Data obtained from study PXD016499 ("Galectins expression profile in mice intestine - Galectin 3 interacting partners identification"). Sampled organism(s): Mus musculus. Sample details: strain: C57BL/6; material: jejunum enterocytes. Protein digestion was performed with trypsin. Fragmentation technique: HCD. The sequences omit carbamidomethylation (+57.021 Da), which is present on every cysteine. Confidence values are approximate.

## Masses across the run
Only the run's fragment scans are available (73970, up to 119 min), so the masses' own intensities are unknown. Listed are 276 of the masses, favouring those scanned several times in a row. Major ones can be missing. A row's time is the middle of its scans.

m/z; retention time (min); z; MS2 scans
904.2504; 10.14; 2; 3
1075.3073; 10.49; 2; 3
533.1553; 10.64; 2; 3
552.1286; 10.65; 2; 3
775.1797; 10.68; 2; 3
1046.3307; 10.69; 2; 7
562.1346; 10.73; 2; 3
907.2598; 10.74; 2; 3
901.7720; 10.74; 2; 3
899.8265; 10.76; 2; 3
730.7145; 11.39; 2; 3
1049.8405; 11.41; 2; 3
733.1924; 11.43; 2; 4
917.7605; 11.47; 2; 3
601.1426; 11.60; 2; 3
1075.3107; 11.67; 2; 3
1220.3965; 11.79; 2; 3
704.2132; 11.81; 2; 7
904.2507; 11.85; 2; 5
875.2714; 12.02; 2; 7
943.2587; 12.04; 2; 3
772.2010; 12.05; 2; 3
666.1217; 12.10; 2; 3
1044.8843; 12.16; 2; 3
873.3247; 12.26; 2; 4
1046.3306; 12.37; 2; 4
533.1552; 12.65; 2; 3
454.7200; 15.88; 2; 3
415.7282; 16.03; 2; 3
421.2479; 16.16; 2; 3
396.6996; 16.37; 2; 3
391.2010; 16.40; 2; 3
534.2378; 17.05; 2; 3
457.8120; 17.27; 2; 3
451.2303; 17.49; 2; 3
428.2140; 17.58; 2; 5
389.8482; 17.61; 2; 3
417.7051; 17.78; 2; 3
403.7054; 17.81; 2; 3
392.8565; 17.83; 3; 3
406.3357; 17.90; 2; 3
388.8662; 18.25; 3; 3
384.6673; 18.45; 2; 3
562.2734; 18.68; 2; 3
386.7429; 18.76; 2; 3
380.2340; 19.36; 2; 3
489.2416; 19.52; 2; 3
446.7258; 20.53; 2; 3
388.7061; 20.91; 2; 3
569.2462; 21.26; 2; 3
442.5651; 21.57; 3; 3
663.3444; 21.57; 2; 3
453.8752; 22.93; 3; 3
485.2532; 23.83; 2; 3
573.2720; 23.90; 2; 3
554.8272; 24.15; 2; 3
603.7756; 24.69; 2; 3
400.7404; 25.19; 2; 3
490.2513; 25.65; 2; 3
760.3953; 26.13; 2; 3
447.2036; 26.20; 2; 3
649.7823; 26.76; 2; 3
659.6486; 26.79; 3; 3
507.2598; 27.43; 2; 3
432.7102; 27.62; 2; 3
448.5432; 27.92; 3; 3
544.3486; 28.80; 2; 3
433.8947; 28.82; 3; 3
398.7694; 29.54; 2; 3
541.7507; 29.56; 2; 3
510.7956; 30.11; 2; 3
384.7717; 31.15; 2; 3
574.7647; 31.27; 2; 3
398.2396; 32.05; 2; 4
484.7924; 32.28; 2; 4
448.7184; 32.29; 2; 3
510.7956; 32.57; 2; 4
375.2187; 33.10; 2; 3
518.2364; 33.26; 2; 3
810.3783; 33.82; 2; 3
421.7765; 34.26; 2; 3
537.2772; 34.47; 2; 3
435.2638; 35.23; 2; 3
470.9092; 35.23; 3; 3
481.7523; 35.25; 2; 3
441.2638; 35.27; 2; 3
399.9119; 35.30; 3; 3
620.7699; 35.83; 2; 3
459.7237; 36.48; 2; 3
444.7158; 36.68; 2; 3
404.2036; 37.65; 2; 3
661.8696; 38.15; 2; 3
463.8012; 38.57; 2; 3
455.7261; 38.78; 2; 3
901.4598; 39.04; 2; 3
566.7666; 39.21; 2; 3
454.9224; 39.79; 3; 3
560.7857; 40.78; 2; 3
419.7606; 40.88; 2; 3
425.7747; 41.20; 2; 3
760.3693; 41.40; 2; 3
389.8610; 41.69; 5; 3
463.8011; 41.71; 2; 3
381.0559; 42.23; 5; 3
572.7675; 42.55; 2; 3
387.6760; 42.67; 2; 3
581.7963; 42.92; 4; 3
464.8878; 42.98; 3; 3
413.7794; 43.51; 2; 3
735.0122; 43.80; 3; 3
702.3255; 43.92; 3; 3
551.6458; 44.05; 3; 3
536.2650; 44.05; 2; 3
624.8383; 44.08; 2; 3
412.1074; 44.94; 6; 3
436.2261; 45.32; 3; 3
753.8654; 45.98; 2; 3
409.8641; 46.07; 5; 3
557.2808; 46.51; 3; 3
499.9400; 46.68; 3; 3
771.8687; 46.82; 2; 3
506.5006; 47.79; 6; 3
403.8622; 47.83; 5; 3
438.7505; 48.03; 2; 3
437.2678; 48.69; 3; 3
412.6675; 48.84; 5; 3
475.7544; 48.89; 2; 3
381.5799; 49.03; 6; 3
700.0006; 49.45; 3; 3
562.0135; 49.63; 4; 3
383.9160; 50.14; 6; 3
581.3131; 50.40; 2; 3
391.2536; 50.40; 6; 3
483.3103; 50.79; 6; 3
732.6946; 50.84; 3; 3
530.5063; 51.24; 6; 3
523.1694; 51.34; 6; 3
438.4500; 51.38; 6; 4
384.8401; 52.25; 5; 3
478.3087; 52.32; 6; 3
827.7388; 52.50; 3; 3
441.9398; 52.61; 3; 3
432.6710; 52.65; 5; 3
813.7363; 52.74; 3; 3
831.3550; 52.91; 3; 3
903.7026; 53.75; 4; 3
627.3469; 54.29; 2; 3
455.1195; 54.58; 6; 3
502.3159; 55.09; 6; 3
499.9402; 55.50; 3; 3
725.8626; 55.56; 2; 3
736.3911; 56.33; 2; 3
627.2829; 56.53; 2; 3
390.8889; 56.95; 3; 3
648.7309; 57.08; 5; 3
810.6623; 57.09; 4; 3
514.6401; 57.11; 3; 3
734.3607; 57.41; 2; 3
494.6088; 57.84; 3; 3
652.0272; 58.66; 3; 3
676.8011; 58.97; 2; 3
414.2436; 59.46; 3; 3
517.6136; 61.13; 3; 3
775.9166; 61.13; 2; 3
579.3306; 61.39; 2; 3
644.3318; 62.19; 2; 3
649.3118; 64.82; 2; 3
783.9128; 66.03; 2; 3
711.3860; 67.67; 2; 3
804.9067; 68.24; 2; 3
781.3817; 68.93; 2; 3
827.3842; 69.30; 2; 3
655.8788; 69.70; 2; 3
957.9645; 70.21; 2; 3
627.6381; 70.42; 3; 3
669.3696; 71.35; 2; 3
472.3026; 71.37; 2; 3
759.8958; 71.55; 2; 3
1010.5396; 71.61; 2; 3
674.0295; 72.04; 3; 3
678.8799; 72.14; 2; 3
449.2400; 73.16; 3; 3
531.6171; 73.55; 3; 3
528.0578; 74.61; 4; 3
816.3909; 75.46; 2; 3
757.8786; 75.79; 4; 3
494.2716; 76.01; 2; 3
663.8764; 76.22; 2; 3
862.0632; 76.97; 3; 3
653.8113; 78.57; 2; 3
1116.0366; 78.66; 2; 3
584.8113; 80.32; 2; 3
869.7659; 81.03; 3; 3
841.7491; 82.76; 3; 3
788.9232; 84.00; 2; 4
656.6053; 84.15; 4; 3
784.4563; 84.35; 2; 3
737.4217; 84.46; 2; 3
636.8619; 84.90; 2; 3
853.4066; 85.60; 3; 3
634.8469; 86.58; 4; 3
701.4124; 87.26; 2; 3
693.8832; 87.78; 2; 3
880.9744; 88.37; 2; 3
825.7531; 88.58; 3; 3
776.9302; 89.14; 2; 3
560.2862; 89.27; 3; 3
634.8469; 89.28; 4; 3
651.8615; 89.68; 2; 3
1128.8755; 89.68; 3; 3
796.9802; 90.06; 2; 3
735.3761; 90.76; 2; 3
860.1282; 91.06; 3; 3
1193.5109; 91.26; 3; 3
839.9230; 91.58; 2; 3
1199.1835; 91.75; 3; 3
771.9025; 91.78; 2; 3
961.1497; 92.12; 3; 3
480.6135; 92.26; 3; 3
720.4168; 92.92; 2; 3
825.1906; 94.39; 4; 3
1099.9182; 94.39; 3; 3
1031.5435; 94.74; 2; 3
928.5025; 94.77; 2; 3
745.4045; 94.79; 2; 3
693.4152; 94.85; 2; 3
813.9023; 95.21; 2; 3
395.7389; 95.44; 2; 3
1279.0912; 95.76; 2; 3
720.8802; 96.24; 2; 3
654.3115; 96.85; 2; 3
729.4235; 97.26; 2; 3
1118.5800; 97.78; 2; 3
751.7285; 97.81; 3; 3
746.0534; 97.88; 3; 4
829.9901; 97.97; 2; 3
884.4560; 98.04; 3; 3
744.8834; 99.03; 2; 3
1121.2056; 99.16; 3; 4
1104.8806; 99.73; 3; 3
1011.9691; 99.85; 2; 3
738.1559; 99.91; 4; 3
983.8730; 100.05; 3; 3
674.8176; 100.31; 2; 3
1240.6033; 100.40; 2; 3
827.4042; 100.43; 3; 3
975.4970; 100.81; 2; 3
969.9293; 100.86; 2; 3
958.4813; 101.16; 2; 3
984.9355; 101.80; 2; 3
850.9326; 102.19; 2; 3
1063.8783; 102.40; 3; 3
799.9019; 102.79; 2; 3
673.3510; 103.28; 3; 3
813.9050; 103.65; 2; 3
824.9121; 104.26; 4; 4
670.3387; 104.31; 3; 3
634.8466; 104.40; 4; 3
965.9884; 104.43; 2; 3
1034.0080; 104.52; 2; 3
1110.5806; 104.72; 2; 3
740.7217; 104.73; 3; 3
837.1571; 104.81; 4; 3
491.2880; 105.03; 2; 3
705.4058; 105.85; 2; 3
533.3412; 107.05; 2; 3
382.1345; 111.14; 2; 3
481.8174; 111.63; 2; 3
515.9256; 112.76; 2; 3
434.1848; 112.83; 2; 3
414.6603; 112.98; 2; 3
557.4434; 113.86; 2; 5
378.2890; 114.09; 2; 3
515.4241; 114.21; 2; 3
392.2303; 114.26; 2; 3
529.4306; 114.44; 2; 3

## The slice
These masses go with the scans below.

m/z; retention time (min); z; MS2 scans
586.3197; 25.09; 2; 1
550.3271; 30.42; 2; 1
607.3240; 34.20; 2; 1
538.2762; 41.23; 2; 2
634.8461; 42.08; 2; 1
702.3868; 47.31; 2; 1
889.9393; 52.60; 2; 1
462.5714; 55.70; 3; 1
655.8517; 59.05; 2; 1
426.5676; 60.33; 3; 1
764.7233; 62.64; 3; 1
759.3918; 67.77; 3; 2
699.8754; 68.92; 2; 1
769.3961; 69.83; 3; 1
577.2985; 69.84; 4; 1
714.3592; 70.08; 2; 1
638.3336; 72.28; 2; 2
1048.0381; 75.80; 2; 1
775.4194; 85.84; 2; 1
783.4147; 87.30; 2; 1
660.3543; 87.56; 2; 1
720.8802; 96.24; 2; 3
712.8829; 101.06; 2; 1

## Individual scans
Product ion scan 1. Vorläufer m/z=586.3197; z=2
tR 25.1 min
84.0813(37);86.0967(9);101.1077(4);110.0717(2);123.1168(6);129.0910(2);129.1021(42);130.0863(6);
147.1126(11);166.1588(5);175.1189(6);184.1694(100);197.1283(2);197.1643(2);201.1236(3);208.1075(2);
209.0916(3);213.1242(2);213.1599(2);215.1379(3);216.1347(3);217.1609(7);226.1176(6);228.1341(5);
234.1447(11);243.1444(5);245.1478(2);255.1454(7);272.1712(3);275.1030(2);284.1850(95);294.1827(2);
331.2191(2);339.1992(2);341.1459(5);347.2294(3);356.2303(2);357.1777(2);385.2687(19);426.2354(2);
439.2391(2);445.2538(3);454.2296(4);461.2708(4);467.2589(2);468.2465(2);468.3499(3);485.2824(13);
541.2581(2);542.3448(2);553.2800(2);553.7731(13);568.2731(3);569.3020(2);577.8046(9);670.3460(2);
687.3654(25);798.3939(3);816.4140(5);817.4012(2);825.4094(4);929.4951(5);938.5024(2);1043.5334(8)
Assignments:
147.1126 y1
234.1447 y2
347.2294 y3
461.2708 y4
687.3654 y6
816.4140 y7
929.4951 y8
1043.5334 y9
243.1444 b2
356.2303 b3
825.4094 b7
938.5024 b8
129.1021 y1-H2O
130.0863 y1-NH3
216.1347 y2-H2O
670.3460 y6-NH3
798.3939 y7-H2O
226.1176 b2-NH3
339.1992 b3-NH3
467.2589 b4-H2O
468.2465 b4-NH3
101.1077 a1
577.8046 precursor-NH3++
341.1459 int PEN
357.1777 int NLE
454.2296 int NLEP
541.2581 int PENLS
84.0813 K-NH3 immonium
86.0967 L/I immonium
Peptide call: KNLEPENLSK
Match probability: 99%

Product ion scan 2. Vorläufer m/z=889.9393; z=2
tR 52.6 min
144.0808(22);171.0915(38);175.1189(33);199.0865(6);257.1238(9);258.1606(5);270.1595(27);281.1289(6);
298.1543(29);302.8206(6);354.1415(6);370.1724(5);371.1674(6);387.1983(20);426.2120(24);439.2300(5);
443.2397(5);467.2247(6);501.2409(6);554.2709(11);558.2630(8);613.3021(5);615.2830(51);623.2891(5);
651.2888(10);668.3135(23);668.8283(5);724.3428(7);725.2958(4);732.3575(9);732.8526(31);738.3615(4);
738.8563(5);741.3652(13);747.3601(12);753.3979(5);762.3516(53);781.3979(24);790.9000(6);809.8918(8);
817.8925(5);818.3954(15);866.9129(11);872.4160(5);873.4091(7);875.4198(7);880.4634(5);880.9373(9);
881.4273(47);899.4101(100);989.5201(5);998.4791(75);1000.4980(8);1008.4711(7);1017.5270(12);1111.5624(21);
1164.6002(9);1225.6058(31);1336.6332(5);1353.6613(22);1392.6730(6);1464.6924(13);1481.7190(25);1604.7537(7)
Assignments:
175.1189 y1
387.1983 y3
501.2409 y4
558.2630 y5
615.2830 y6
762.3516 y7
1017.5270 b8
1392.6730 b12
1604.7537 b14
370.1724 y3-NH3
1000.4980 b8-NH3
989.5201 a8
880.9373 precursor-H2O++
881.4273 precursor-NH3++
371.1674 int QQN
Peptide call: WLQQNIAYFGGNPDR
Match probability: 85%
Also possible: WLQQNAIYFGGNPDR (5%)

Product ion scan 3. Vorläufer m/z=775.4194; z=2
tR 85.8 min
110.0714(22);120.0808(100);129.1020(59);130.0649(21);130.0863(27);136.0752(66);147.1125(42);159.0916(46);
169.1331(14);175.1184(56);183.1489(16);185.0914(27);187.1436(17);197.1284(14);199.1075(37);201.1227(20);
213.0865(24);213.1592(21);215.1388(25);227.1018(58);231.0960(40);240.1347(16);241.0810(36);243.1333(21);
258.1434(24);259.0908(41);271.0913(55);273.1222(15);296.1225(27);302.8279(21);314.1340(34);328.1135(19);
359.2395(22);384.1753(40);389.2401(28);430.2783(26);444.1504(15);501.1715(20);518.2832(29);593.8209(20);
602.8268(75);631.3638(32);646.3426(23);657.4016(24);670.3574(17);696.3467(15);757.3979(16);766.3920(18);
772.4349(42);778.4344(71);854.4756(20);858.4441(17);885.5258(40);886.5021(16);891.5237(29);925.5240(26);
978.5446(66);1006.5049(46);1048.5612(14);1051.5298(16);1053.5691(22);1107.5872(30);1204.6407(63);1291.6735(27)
Assignments:
175.1184 y1
670.3574 y6
854.4756 y8
925.5240 y9
1053.5691 y10
271.0913 b2
384.1753 b3
696.3467 b6
518.2832 y10-H2O++
631.3638 y12-H2O++
110.0714 H immonium
Peptide call: [Delta:H(2)C(2)]-DELLQAALSLSHAR
Match probability: 65%
Also possible: none of these (35%)

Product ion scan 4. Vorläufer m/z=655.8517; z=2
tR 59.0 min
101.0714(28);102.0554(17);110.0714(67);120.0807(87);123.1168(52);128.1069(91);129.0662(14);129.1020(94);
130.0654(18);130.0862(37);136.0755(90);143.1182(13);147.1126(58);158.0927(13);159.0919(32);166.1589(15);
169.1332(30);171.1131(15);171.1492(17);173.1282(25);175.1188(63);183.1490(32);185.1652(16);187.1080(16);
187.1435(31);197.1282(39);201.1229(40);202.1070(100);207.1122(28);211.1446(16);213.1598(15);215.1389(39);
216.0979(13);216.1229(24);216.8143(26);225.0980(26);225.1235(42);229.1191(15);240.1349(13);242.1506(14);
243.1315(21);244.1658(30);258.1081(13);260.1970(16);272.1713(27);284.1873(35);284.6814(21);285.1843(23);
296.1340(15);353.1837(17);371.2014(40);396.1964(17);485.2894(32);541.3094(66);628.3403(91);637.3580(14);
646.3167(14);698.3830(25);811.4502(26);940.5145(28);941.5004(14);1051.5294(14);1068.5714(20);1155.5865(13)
Assignments:
147.1126 y1
371.2014 y3
698.3830 y6
1068.5714 y9
1155.5865 y10
243.1315 b2
940.5145 b8
129.1020 y1-H2O
130.0862 y1-NH3
1051.5294 y9-NH3
225.1235 b2-H2O
353.1837 b3-H2O
128.1069 a1
215.1389 a2
101.0714 Q immonium
102.0554 E immonium
110.0714 H immonium
Peptide call: [Acetyl]-LSQELDLVSHK
Match probability: 70%
Also possible: none of these (30%)

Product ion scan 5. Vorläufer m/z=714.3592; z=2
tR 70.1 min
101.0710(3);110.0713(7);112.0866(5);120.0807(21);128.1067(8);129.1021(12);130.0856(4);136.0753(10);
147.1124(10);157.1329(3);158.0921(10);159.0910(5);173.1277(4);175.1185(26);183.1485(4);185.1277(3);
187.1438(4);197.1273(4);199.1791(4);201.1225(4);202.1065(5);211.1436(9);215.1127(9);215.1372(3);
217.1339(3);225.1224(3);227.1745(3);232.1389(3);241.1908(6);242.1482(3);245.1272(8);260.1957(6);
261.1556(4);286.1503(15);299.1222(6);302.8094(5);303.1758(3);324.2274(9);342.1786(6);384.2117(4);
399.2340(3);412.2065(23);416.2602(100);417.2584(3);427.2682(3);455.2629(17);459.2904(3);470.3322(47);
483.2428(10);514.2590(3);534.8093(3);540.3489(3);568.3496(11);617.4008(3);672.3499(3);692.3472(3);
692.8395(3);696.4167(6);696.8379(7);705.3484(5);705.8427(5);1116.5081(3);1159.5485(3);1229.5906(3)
Assignments:
175.1185 y1
1116.5081 y9
1229.5906 y10
399.2340 b3
158.0921 y1-NH3
705.3484 precursor-H2O++
705.8427 precursor-NH3++
101.0710 Q immonium
112.0866 R-NH3 immonium
120.0807 F immonium
Peptide call: [Acetyl]-RISEQFTAMFR
Match probability: 35%
Also possible: none of these (65%)

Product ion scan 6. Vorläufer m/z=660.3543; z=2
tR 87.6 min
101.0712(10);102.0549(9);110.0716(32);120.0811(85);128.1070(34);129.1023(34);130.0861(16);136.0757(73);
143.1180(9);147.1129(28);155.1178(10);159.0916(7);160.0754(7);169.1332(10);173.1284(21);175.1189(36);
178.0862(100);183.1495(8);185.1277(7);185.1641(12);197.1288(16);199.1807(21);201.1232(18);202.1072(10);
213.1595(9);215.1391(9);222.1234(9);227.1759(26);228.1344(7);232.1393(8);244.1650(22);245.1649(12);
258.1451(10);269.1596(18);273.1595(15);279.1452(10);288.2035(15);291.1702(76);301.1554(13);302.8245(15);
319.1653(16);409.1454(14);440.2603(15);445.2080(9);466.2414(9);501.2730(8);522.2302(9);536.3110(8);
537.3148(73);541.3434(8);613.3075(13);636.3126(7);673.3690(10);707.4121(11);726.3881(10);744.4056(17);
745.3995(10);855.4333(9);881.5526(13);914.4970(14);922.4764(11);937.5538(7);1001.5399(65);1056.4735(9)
Assignments:
147.1129 y1
536.3110 y4
673.3690 y5
744.4056 y6
914.4970 y8
1001.5399 y9
501.2730 y9++
319.1653 b2
466.2414 b8++
129.1023 y1-H2O
130.0861 y1-NH3
258.1451 y2-H2O
726.3881 y6-H2O
301.1554 b2-H2O
445.2080 b4-H2O
178.0862 a1
291.1702 a2
173.1284 int LS-CO
185.1277 int IA
201.1232 int LS
102.0549 E immonium
110.0716 H immonium
120.0811 F immonium
136.0757 Y immonium
Peptide call: [Acetyl]-YLSGIAHFLEK
Match probability: 80%
Also possible: none of these (20%)

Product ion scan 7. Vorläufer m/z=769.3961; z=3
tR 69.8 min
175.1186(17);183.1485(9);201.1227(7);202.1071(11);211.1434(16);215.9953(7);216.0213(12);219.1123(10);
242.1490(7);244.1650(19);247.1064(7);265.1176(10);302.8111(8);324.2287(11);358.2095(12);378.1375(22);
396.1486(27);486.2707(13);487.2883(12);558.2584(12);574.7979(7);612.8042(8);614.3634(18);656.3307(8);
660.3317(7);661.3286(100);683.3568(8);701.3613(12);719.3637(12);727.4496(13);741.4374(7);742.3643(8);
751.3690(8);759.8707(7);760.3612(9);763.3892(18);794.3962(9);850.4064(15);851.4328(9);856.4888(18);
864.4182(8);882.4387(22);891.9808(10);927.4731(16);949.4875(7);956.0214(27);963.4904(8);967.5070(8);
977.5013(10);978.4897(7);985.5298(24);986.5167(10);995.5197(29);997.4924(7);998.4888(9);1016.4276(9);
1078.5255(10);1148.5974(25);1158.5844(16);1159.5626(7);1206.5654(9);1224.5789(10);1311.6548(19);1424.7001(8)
Assignments:
244.1650 y2
358.2095 y3
486.2707 y4
614.3634 y5
727.4496 y6
856.4888 y7
985.5298 y8
1148.5974 y9
574.7979 y9++
1311.6548 y10
656.3307 y10++
794.3962 y12++
956.0214 y15++
396.1486 b3
247.1064 b4++
719.3637 b6
882.4387 b7
995.5197 b8
1158.5844 b9
661.3286 b10++
967.5070 y8-H2O
378.1375 b3-H2O
701.3613 b6-H2O
864.4182 b7-H2O
977.5013 b8-H2O
763.3892 precursor-H2O+++
183.1485 int PL-CO
211.1434 int PL
324.2287 int PLL
487.2883 int PLLY
Peptide call: EEHPLLYLYYEELKQNPK
Match probability: 99%

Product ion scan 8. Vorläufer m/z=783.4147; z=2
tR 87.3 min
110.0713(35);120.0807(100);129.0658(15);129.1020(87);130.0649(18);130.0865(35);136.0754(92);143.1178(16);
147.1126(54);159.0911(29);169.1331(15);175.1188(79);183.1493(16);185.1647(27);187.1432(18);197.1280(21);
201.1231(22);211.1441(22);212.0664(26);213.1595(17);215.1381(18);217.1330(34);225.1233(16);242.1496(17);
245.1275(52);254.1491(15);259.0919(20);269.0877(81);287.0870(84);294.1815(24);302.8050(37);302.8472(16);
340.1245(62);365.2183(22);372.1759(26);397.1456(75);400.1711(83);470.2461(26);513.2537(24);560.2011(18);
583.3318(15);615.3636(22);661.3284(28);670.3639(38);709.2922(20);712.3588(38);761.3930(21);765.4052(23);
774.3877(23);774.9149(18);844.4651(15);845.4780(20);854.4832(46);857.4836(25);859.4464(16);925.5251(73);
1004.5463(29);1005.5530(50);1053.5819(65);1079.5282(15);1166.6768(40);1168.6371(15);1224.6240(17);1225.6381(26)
Assignments:
175.1188 y1
470.2461 y4
583.3318 y5
670.3639 y6
854.4832 y8
925.5251 y9
1053.5819 y10
1166.6768 y11
287.0870 b2
400.1711 b3
513.2537 b4
712.3588 b6
259.0919 a2
372.1759 a3
110.0713 H immonium
Peptide call: [Acetyl]-DELLQAALSLSHAR
Match probability: 80%
Also possible: none of these (20%)

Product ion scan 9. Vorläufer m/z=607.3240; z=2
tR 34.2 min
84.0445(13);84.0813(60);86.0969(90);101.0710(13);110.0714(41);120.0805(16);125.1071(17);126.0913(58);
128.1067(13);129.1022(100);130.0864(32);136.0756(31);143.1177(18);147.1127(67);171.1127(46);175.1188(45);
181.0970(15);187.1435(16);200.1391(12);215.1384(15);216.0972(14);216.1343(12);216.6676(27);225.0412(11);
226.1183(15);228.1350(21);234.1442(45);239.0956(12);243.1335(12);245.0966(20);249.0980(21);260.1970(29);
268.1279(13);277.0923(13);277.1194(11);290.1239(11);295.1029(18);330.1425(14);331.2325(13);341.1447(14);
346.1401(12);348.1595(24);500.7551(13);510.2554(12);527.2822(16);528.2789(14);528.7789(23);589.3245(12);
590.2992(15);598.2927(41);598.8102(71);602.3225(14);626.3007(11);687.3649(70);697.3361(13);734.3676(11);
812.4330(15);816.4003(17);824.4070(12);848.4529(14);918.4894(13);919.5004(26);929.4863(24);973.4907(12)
Relative to scan 1, the neutral mass is about 42.01 Da heavier. Shared peaks include scan 1's y1, y2, y6, y7 and y8.
Assignments:
147.1127 y1
234.1442 y2
687.3649 y6
816.4003 y7
929.4863 y8
171.1127 b1
527.2822 b4
129.1022 y1-H2O
130.0864 y1-NH3
216.1343 y2-H2O
268.1279 b2-NH3
510.2554 b4-NH3
143.1177 a1
598.8102 precursor-NH3++
341.1447 int PEN
84.0445 E-H2O immonium
84.0813 K-NH3 immonium
86.0969 L/I immonium
Peptide call: [Acetyl]-KNLEPENLSK
Match probability: 85%
Also possible: none of these (15%)

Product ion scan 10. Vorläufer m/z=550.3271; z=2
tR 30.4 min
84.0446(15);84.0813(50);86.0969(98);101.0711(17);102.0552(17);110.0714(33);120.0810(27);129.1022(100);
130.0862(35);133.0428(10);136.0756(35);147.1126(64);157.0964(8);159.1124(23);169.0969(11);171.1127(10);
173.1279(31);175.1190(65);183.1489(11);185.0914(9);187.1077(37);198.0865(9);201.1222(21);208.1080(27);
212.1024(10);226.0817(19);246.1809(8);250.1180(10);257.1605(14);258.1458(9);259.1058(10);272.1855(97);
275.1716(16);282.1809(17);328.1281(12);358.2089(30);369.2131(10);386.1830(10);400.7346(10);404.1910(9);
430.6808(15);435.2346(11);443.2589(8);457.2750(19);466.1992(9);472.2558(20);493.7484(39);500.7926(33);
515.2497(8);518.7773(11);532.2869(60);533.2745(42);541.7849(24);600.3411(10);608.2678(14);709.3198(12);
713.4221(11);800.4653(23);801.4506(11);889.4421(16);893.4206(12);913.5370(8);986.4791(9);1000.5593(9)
Assignments:
147.1126 y1
358.2089 y3
472.2558 y4
600.3411 y5
713.4221 y6
800.4653 y7
400.7346 y7++
913.5370 y8
457.2750 y8++
1000.5593 y9
500.7926 y9++
187.1077 b2
129.1022 y1-H2O
130.0862 y1-NH3
169.0969 b2-H2O
282.1809 b3-H2O
369.2131 b4-H2O
159.1124 a2
443.2589 int SLKN
84.0813 K-NH3 immonium
86.0969 L/I immonium
Peptide call: VSLSLKNPNK
Match probability: 99%

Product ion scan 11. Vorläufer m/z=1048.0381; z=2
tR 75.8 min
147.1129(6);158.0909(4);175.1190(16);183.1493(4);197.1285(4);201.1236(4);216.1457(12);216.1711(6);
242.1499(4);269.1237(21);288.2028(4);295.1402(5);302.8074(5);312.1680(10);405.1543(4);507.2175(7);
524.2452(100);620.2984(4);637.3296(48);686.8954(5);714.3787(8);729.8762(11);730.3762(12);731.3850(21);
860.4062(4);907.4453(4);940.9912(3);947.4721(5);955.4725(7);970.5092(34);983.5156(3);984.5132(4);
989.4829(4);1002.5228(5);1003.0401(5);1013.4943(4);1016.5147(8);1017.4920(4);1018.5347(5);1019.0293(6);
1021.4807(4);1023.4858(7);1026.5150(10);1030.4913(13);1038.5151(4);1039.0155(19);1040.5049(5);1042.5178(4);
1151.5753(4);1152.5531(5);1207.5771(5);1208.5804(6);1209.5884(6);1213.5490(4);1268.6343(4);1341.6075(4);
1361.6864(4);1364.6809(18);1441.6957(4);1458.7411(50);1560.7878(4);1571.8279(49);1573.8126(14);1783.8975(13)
Assignments:
175.1190 y1
731.3850 y6
1023.4858 y8
1361.6864 y11
1458.7411 y12
729.8762 y12++
1571.8279 y13
1783.8975 y15
970.5092 y16++
312.1680 b2
524.2452 b4
637.3296 b5
1364.6809 b11
1560.7878 b13
158.0909 y1-NH3
405.1543 y3-NH3
1441.6957 y12-NH3
295.1402 b2-NH3
507.2175 b4-NH3
620.2984 b5-NH3
1039.0155 precursor-H2O++
197.1285 int PV
242.1499 int IQ
730.3762 y12++ iso1
Peptide call: [Delta:H(2)C(2)]-ERPDLPPIQYEPVLCSR
Match probability: 85%
Also possible: none of these (15%)

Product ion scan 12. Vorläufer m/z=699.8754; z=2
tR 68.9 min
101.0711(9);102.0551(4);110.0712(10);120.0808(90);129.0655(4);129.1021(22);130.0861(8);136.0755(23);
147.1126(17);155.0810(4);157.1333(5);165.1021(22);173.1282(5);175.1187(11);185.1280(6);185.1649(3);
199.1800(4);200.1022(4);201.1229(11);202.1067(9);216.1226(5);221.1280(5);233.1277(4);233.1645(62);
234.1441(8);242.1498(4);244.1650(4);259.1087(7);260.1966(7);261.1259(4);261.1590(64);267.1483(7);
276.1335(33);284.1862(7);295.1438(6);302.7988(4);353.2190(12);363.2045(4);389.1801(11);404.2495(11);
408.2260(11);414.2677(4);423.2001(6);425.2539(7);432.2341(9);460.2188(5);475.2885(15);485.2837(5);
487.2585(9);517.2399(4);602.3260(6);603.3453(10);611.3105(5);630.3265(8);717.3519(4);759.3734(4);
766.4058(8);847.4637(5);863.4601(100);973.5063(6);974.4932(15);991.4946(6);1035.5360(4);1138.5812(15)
Assignments:
147.1126 y1
234.1441 y2
404.2495 y4
475.2885 y5
603.3453 y6
766.4058 y7
863.4601 y8
432.2341 y8++
1138.5812 y10
261.1590 b2
408.2260 b3
129.1021 y1-H2O
130.0861 y1-NH3
973.5063 y9-H2O
974.4932 y9-NH3
487.2585 y9-H2O++
233.1645 a2
129.0655 int AG
173.1282 int LS-CO
200.1022 int QA
201.1229 int LS
242.1498 int AGL
267.1483 int FF-CO
276.1335 int FQ
295.1438 int FF
389.1801 int QPY
423.2001 int FFQ
460.2188 int PYQA
517.2399 int QPYQ
630.3265 int PYQAGL
101.0711 Q immonium
120.0808 F immonium
136.0755 Y immonium
Peptide call: LFFQPYQAGLSK
Match probability: 99%

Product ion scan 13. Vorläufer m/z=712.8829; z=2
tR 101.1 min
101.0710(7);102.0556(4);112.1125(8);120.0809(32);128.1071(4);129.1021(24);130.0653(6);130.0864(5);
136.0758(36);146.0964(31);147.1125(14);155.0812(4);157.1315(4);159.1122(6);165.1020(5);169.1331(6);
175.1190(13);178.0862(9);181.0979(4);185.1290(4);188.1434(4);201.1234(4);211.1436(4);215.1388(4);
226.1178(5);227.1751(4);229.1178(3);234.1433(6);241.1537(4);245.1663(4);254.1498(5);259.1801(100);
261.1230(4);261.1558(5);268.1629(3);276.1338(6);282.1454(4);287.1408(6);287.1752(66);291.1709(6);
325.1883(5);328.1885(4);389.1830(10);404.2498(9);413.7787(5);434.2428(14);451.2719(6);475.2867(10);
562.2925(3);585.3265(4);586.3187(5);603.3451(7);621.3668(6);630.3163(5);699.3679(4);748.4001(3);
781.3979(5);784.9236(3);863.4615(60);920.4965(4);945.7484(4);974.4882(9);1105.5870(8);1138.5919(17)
Against scan 12, this peptide measures about 26.01 Da heavier. Shared peaks include that scan's y1, y2, y4, y5, y6, y8 and y10. Shifted by that mass: scan 12's b2 to 287.1752, b3 to 434.2428.
Assignments:
147.1125 y1
234.1433 y2
404.2498 y4
475.2867 y5
603.3451 y6
863.4615 y8
1138.5919 y10
287.1752 b2
434.2428 b3
129.1021 y1-H2O
130.0864 y1-NH3
586.3187 y6-NH3
748.4001 y7-H2O
974.4882 y9-NH3
112.1125 a1
259.1801 a2
201.1234 int LS
226.1178 int QP
261.1230 int PY
276.1338 int FQ
389.1830 int QPY
101.0710 Q immonium
120.0809 F immonium
136.0758 Y immonium
Peptide call: [Delta:H(2)C(2)]-LFFQPYQAGLSK
Match probability: 85%
Also possible: none of these (15%)

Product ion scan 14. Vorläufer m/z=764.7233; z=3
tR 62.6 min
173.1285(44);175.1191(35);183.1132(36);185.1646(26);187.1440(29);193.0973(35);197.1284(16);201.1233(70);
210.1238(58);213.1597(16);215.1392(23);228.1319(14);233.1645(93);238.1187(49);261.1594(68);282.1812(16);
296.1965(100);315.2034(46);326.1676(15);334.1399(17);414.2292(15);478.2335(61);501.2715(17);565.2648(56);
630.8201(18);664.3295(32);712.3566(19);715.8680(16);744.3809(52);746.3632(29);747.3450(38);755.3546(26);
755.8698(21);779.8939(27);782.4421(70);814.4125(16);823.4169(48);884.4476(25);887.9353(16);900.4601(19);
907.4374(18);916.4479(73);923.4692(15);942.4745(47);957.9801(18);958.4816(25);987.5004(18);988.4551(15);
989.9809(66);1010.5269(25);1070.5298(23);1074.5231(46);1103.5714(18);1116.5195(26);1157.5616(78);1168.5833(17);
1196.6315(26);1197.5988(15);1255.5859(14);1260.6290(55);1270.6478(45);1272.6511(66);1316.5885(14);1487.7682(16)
Assignments:
478.2335 y4
565.2648 y5
664.3295 y6
900.4601 y8
987.5004 y9
1074.5231 y10
1260.6290 y12
630.8201 y12++
715.8680 y14++
1487.7682 y15
744.3809 y15++
779.8939 y16++
823.4169 y17++
887.9353 y18++
916.4479 y19++
989.9809 y20++
201.1233 b2
1010.5269 y10-CH4SO
1196.6315 y12-CH4SO
814.4125 y17-H2O++
884.4476 y19-CH4SO++
907.4374 y19-H2O++
957.9801 y20-CH4SO++
183.1132 b2-H2O
296.1965 b3-H2O
173.1285 a2
187.1440 int TI-CO
197.1284 int TI-H2O
215.1392 int TI
233.1645 int IF-CO
261.1594 int IF
334.1399 int FGE
958.4816 y20-CH4SO++ iso1
Peptide call: VTIFGESAGGISVSSHVVSPM[Oxidation]SK
Match probability: 99%

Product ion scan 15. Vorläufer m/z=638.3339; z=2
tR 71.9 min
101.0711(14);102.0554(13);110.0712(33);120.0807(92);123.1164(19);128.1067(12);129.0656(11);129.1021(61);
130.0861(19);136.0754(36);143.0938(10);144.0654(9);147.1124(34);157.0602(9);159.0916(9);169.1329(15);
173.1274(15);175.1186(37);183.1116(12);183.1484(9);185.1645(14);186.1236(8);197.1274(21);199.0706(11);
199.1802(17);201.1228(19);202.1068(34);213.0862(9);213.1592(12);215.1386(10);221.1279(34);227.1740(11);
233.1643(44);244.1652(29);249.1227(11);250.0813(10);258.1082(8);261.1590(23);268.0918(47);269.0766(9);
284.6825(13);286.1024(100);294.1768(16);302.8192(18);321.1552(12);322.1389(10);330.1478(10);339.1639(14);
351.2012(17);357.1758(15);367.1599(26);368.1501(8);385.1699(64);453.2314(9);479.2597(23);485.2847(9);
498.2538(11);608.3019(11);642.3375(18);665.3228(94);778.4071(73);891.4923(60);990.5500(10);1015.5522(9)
Assignments:
147.1124 y1
294.1768 y2
351.2012 y3
479.2597 y5
608.3019 y6
665.3228 y7
778.4071 y8
891.4923 y9
990.5500 y10
286.1024 b2
385.1699 b3
498.2538 b4
129.1021 y1-H2O
130.0861 y1-NH3
268.0918 b2-H2O
269.0766 b2-NH3
367.1599 b3-H2O
144.0654 a1
258.1082 a2
357.1758 a3
101.0711 int GA-CO
129.0656 int GA
185.1645 int VL-CO
199.1802 int LI-CO
213.1592 int VL
227.1740 int LI
102.0554 E immonium
120.0807 F immonium
Peptide call: [Acetyl]-ENVLIGEGAGFK
Match probability: 80%
Also possible: none of these (20%)

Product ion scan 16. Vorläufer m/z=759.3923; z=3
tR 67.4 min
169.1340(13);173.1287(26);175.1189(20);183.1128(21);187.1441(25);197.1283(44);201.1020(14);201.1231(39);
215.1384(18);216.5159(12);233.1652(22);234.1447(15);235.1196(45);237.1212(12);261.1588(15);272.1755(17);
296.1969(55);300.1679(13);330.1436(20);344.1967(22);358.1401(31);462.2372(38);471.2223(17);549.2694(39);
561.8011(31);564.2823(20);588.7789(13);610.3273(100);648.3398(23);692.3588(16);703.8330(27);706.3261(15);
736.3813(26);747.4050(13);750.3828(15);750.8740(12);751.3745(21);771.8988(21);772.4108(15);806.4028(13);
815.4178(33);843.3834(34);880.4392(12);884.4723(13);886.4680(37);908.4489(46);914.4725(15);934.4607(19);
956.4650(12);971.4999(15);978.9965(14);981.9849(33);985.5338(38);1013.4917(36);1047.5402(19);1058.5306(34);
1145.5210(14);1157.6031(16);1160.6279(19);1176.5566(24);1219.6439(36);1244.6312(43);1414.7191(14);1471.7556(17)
Relative to scan 14, this peptide measures about 15.99 Da lighter. Shared peaks include that scan's b2. Moved by the same mass: scan 14's y4 to 462.2372, y5 to 549.2694, y6 to 648.3398, y8 to 884.4723, y9 to 971.4999.
Assignments:
234.1447 y2
462.2372 y4
549.2694 y5
648.3398 y6
747.4050 y7
884.4723 y8
971.4999 y9
1058.5306 y10
1157.6031 y11
1244.6312 y12
1471.7556 y15
736.3813 y15++
771.8988 y16++
815.4178 y17++
908.4489 y19++
981.9849 y20++
201.1231 b2
806.4028 y17-H2O++
183.1128 b2-H2O
296.1969 b3-H2O
173.1287 a2
Peptide call: VTIFGESAGGISVSSHVVSPMSK
Match probability: 99%

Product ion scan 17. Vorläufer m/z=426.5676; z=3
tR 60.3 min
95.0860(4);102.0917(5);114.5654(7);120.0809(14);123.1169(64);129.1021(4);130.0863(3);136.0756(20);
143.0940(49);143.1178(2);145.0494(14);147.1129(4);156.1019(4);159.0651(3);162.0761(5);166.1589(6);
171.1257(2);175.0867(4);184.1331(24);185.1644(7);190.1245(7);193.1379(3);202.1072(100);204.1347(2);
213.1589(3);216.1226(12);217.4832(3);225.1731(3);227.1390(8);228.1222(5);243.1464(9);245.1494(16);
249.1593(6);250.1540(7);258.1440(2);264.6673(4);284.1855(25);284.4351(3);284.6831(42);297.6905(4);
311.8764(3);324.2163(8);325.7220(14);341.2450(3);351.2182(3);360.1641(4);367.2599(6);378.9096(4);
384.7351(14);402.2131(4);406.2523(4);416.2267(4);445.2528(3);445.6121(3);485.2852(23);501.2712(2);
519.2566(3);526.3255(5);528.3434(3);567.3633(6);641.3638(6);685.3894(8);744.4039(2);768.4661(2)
Assignments:
147.1129 y1
744.4039 y6
501.2712 y9++
129.1021 y1-H2O
130.0863 y1-NH3
258.1440 y2-H2O
249.1593 a2
120.0809 F immonium
136.0756 Y immonium
Peptide call: YLSGIAHFLEK
Match probability: 90%

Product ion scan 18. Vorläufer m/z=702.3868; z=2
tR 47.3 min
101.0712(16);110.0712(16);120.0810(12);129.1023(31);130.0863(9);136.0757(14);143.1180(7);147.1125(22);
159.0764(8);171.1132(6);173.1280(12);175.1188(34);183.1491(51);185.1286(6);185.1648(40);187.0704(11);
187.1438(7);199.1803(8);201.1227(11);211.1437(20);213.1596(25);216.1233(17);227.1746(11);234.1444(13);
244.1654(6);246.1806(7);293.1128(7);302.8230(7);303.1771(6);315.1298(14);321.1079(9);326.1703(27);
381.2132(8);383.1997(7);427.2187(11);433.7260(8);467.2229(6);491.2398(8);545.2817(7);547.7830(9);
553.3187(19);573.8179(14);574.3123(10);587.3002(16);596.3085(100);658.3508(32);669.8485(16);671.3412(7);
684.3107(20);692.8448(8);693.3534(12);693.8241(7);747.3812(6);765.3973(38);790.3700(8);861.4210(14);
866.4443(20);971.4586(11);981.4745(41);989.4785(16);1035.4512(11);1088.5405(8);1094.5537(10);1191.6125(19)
Assignments:
175.1188 y1
303.1771 y2
553.3187 y4
765.3973 y6
383.1997 y6++
866.4443 y7
433.7260 y7++
981.4745 y8
491.2398 y8++
1094.5537 y9
547.7830 y9++
1191.6125 y10
596.3085 y10++
213.1596 b2
747.3812 y6-H2O
587.3002 y10-H2O++
185.1648 a2
183.1491 int PI-CO
211.1437 int PI
326.1703 int PID
427.2187 int PIDT
101.0712 Q immonium
110.0712 H immonium
Peptide call: LVPIDTPDHLQR
Match probability: 99%

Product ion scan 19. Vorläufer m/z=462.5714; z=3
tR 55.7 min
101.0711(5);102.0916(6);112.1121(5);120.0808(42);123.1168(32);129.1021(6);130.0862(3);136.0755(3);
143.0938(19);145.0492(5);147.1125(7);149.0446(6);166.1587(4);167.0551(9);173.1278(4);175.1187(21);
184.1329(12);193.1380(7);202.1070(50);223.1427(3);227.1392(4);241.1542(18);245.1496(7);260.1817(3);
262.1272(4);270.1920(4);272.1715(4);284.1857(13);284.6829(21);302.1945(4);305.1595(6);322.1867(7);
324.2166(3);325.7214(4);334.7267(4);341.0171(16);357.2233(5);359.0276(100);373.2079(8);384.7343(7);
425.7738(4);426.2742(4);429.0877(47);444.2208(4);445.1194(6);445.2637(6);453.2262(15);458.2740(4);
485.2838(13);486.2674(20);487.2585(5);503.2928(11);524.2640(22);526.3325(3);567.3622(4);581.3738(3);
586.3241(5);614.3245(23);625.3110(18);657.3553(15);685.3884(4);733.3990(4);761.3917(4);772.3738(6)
Assignments:
175.1187 y1
322.1867 y2
453.2262 y3
524.2640 y4
625.3110 y5
772.3738 y6
270.1920 b2
357.2233 b3
486.2674 b4
614.3245 b5
761.3917 b6
305.1595 y2-NH3
458.2740 a4
733.3990 a6
101.0711 Q immonium
120.0808 F immonium
Peptide call: RISEQFTAMFR
Match probability: 99%

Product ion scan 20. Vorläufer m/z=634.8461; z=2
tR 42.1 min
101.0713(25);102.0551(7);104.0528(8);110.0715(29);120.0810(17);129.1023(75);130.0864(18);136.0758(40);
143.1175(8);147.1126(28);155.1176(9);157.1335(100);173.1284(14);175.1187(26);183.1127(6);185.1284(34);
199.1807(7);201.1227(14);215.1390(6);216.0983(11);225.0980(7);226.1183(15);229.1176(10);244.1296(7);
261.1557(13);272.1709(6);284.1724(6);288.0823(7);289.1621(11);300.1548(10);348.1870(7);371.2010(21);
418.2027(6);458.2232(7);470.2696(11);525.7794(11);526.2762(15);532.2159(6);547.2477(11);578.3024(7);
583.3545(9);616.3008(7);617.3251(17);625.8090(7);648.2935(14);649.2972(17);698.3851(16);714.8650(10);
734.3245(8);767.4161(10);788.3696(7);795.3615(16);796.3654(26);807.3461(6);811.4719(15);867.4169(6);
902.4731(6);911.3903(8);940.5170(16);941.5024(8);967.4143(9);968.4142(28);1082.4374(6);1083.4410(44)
Assignments:
147.1126 y1
284.1724 y2
371.2010 y3
470.2696 y4
583.3545 y5
698.3851 y6
811.4719 y7
940.5170 y8
578.3024 y10++
201.1227 b2
458.2232 b4
129.1023 y1-H2O
130.0864 y1-NH3
525.7794 y9-H2O++
526.2762 y9-NH3++
183.1127 b2-H2O
173.1284 a2
101.0713 Q immonium
102.0551 E immonium
110.0715 H immonium
Peptide call: LSQELDLVSHK
Match probability: 99%

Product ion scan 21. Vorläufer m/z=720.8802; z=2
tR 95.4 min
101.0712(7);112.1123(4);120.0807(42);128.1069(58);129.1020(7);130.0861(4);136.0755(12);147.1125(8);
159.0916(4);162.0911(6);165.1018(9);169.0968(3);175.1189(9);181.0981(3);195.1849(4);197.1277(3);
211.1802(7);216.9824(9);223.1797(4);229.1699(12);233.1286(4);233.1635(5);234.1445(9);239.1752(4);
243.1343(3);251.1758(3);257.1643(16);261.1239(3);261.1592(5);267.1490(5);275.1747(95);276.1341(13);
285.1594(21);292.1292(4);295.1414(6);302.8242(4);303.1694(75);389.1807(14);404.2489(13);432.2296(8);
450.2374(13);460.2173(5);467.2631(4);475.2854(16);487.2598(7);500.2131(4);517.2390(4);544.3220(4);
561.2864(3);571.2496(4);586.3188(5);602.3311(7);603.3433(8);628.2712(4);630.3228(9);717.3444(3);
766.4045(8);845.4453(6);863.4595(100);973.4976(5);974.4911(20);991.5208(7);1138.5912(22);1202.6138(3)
Against scan 12, this peptide measures about 42.01 Da heavier. Shared peaks include that scan's y2, y4, y5, y6, y7, y8, y8++ and y10. Shifted by that mass: scan 12's b2 to 303.1694, b3 to 450.2374.
Assignments:
147.1125 y1
234.1445 y2
404.2489 y4
475.2854 y5
603.3433 y6
766.4045 y7
863.4595 y8
432.2296 y8++
991.5208 y9
1138.5912 y10
303.1694 b2
450.2374 b3
129.1020 y1-H2O
130.0861 y1-NH3
586.3188 y6-NH3
845.4453 y8-H2O
974.4911 y9-NH3
487.2598 y9-H2O++
561.2864 y10-NH3++
285.1594 b2-H2O
128.1069 a1
275.1747 a2
233.1286 int PY-CO
261.1239 int PY
267.1490 int FF-CO
276.1341 int FQ
292.1292 int YQ
295.1414 int FF
389.1807 int QPY
460.2173 int PYQA
517.2390 int QPYQ
630.3228 int PYQAGL
101.0712 Q immonium
120.0807 F immonium
136.0755 Y immonium
Peptide call: [Acetyl]-LFFQPYQAGLSK
Match probability: 85%
Also possible: none of these (15%)

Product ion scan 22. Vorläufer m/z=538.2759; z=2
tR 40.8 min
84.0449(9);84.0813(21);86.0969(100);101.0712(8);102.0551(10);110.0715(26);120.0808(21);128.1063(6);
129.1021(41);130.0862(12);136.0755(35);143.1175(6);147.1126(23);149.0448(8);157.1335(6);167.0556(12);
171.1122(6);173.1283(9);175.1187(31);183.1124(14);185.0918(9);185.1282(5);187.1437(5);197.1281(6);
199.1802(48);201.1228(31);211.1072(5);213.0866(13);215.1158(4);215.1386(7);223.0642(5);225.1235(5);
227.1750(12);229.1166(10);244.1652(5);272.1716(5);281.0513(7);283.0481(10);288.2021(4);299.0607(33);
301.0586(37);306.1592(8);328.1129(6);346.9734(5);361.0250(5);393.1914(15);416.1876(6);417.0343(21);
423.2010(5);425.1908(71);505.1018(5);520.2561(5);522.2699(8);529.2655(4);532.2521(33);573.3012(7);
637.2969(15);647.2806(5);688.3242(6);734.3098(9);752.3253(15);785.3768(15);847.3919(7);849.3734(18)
Assignments:
175.1187 y1
423.2010 y3
522.2699 y4
637.2969 y5
752.3253 y6
849.3734 y7
425.1908 y7++
227.1750 b2
573.3012 y5-CH4SO
688.3242 y6-CH4SO
734.3098 y6-H2O
785.3768 y7-CH4SO
393.1914 y7-CH4SO++
416.1876 y7-H2O++
199.1802 a2
529.2655 precursor-H2O++
328.1129 int PDD
86.0969 L/I immonium
Peptide call: LIPDDVM[Oxidation]TR
Match probability: 99%

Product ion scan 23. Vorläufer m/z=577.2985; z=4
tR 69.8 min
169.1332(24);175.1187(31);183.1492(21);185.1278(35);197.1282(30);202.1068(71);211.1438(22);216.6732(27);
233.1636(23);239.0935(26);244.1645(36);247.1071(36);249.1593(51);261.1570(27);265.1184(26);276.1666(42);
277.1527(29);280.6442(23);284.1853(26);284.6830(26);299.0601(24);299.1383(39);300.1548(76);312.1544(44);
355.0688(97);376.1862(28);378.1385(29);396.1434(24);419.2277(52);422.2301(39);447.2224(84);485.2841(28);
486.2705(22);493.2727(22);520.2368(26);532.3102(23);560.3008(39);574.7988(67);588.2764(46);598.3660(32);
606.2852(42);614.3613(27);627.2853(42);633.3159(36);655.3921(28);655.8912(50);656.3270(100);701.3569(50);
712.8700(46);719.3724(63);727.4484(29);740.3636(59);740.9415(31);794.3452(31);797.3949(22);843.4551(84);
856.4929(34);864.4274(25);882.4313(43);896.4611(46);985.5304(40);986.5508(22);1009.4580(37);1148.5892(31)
Same neutral mass as scan 7, at another charge and at about the same time. Shared peaks include scan 7's y4, y5, y6, y7, y8, y9, y9++ and y10++.
Assignments:
244.1645 y2
486.2705 y4
614.3613 y5
727.4484 y6
856.4929 y7
985.5304 y8
493.2727 y8++
1148.5892 y9
574.7988 y9++
656.3270 y10++
712.8700 y11++
247.1071 b4++
606.2852 b5
719.3724 b6
882.4313 b7
378.1385 b3-H2O
588.2764 b5-H2O
701.3569 b6-H2O
864.4274 b7-H2O
Peptide call: EEHPLLYLYYEELKQNPK
Match probability: 99%

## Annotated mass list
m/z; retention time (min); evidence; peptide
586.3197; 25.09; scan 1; KNLEPENLSK
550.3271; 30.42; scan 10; VSLSLKNPNK
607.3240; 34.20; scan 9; [Acetyl]-KNLEPENLSK
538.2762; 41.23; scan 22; LIPDDVM[Oxidation]TR
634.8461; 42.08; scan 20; LSQELDLVSHK
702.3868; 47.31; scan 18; LVPIDTPDHLQR
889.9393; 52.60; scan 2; WLQQNIAYFGGNPDR
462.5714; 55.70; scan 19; RISEQFTAMFR
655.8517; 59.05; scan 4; [Acetyl]-LSQELDLVSHK (uncertain)
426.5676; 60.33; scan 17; YLSGIAHFLEK
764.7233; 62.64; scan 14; VTIFGESAGGISVSSHVVSPM[Oxidation]SK
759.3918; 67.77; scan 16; VTIFGESAGGISVSSHVVSPMSK
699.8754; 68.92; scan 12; LFFQPYQAGLSK
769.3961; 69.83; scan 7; EEHPLLYLYYEELKQNPK
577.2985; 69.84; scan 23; EEHPLLYLYYEELKQNPK
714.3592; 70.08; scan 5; [Acetyl]-RISEQFTAMFR (only a guess)
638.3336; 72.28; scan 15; [Acetyl]-ENVLIGEGAGFK (uncertain)
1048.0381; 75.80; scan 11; [Delta:H(2)C(2)]-ERPDLPPIQYEPVLCSR
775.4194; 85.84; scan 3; [Delta:H(2)C(2)]-DELLQAALSLSHAR (uncertain)
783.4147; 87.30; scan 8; [Acetyl]-DELLQAALSLSHAR (uncertain)
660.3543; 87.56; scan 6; [Acetyl]-YLSGIAHFLEK (uncertain)
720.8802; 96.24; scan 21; [Acetyl]-LFFQPYQAGLSK
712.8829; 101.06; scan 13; [Delta:H(2)C(2)]-LFFQPYQAGLSK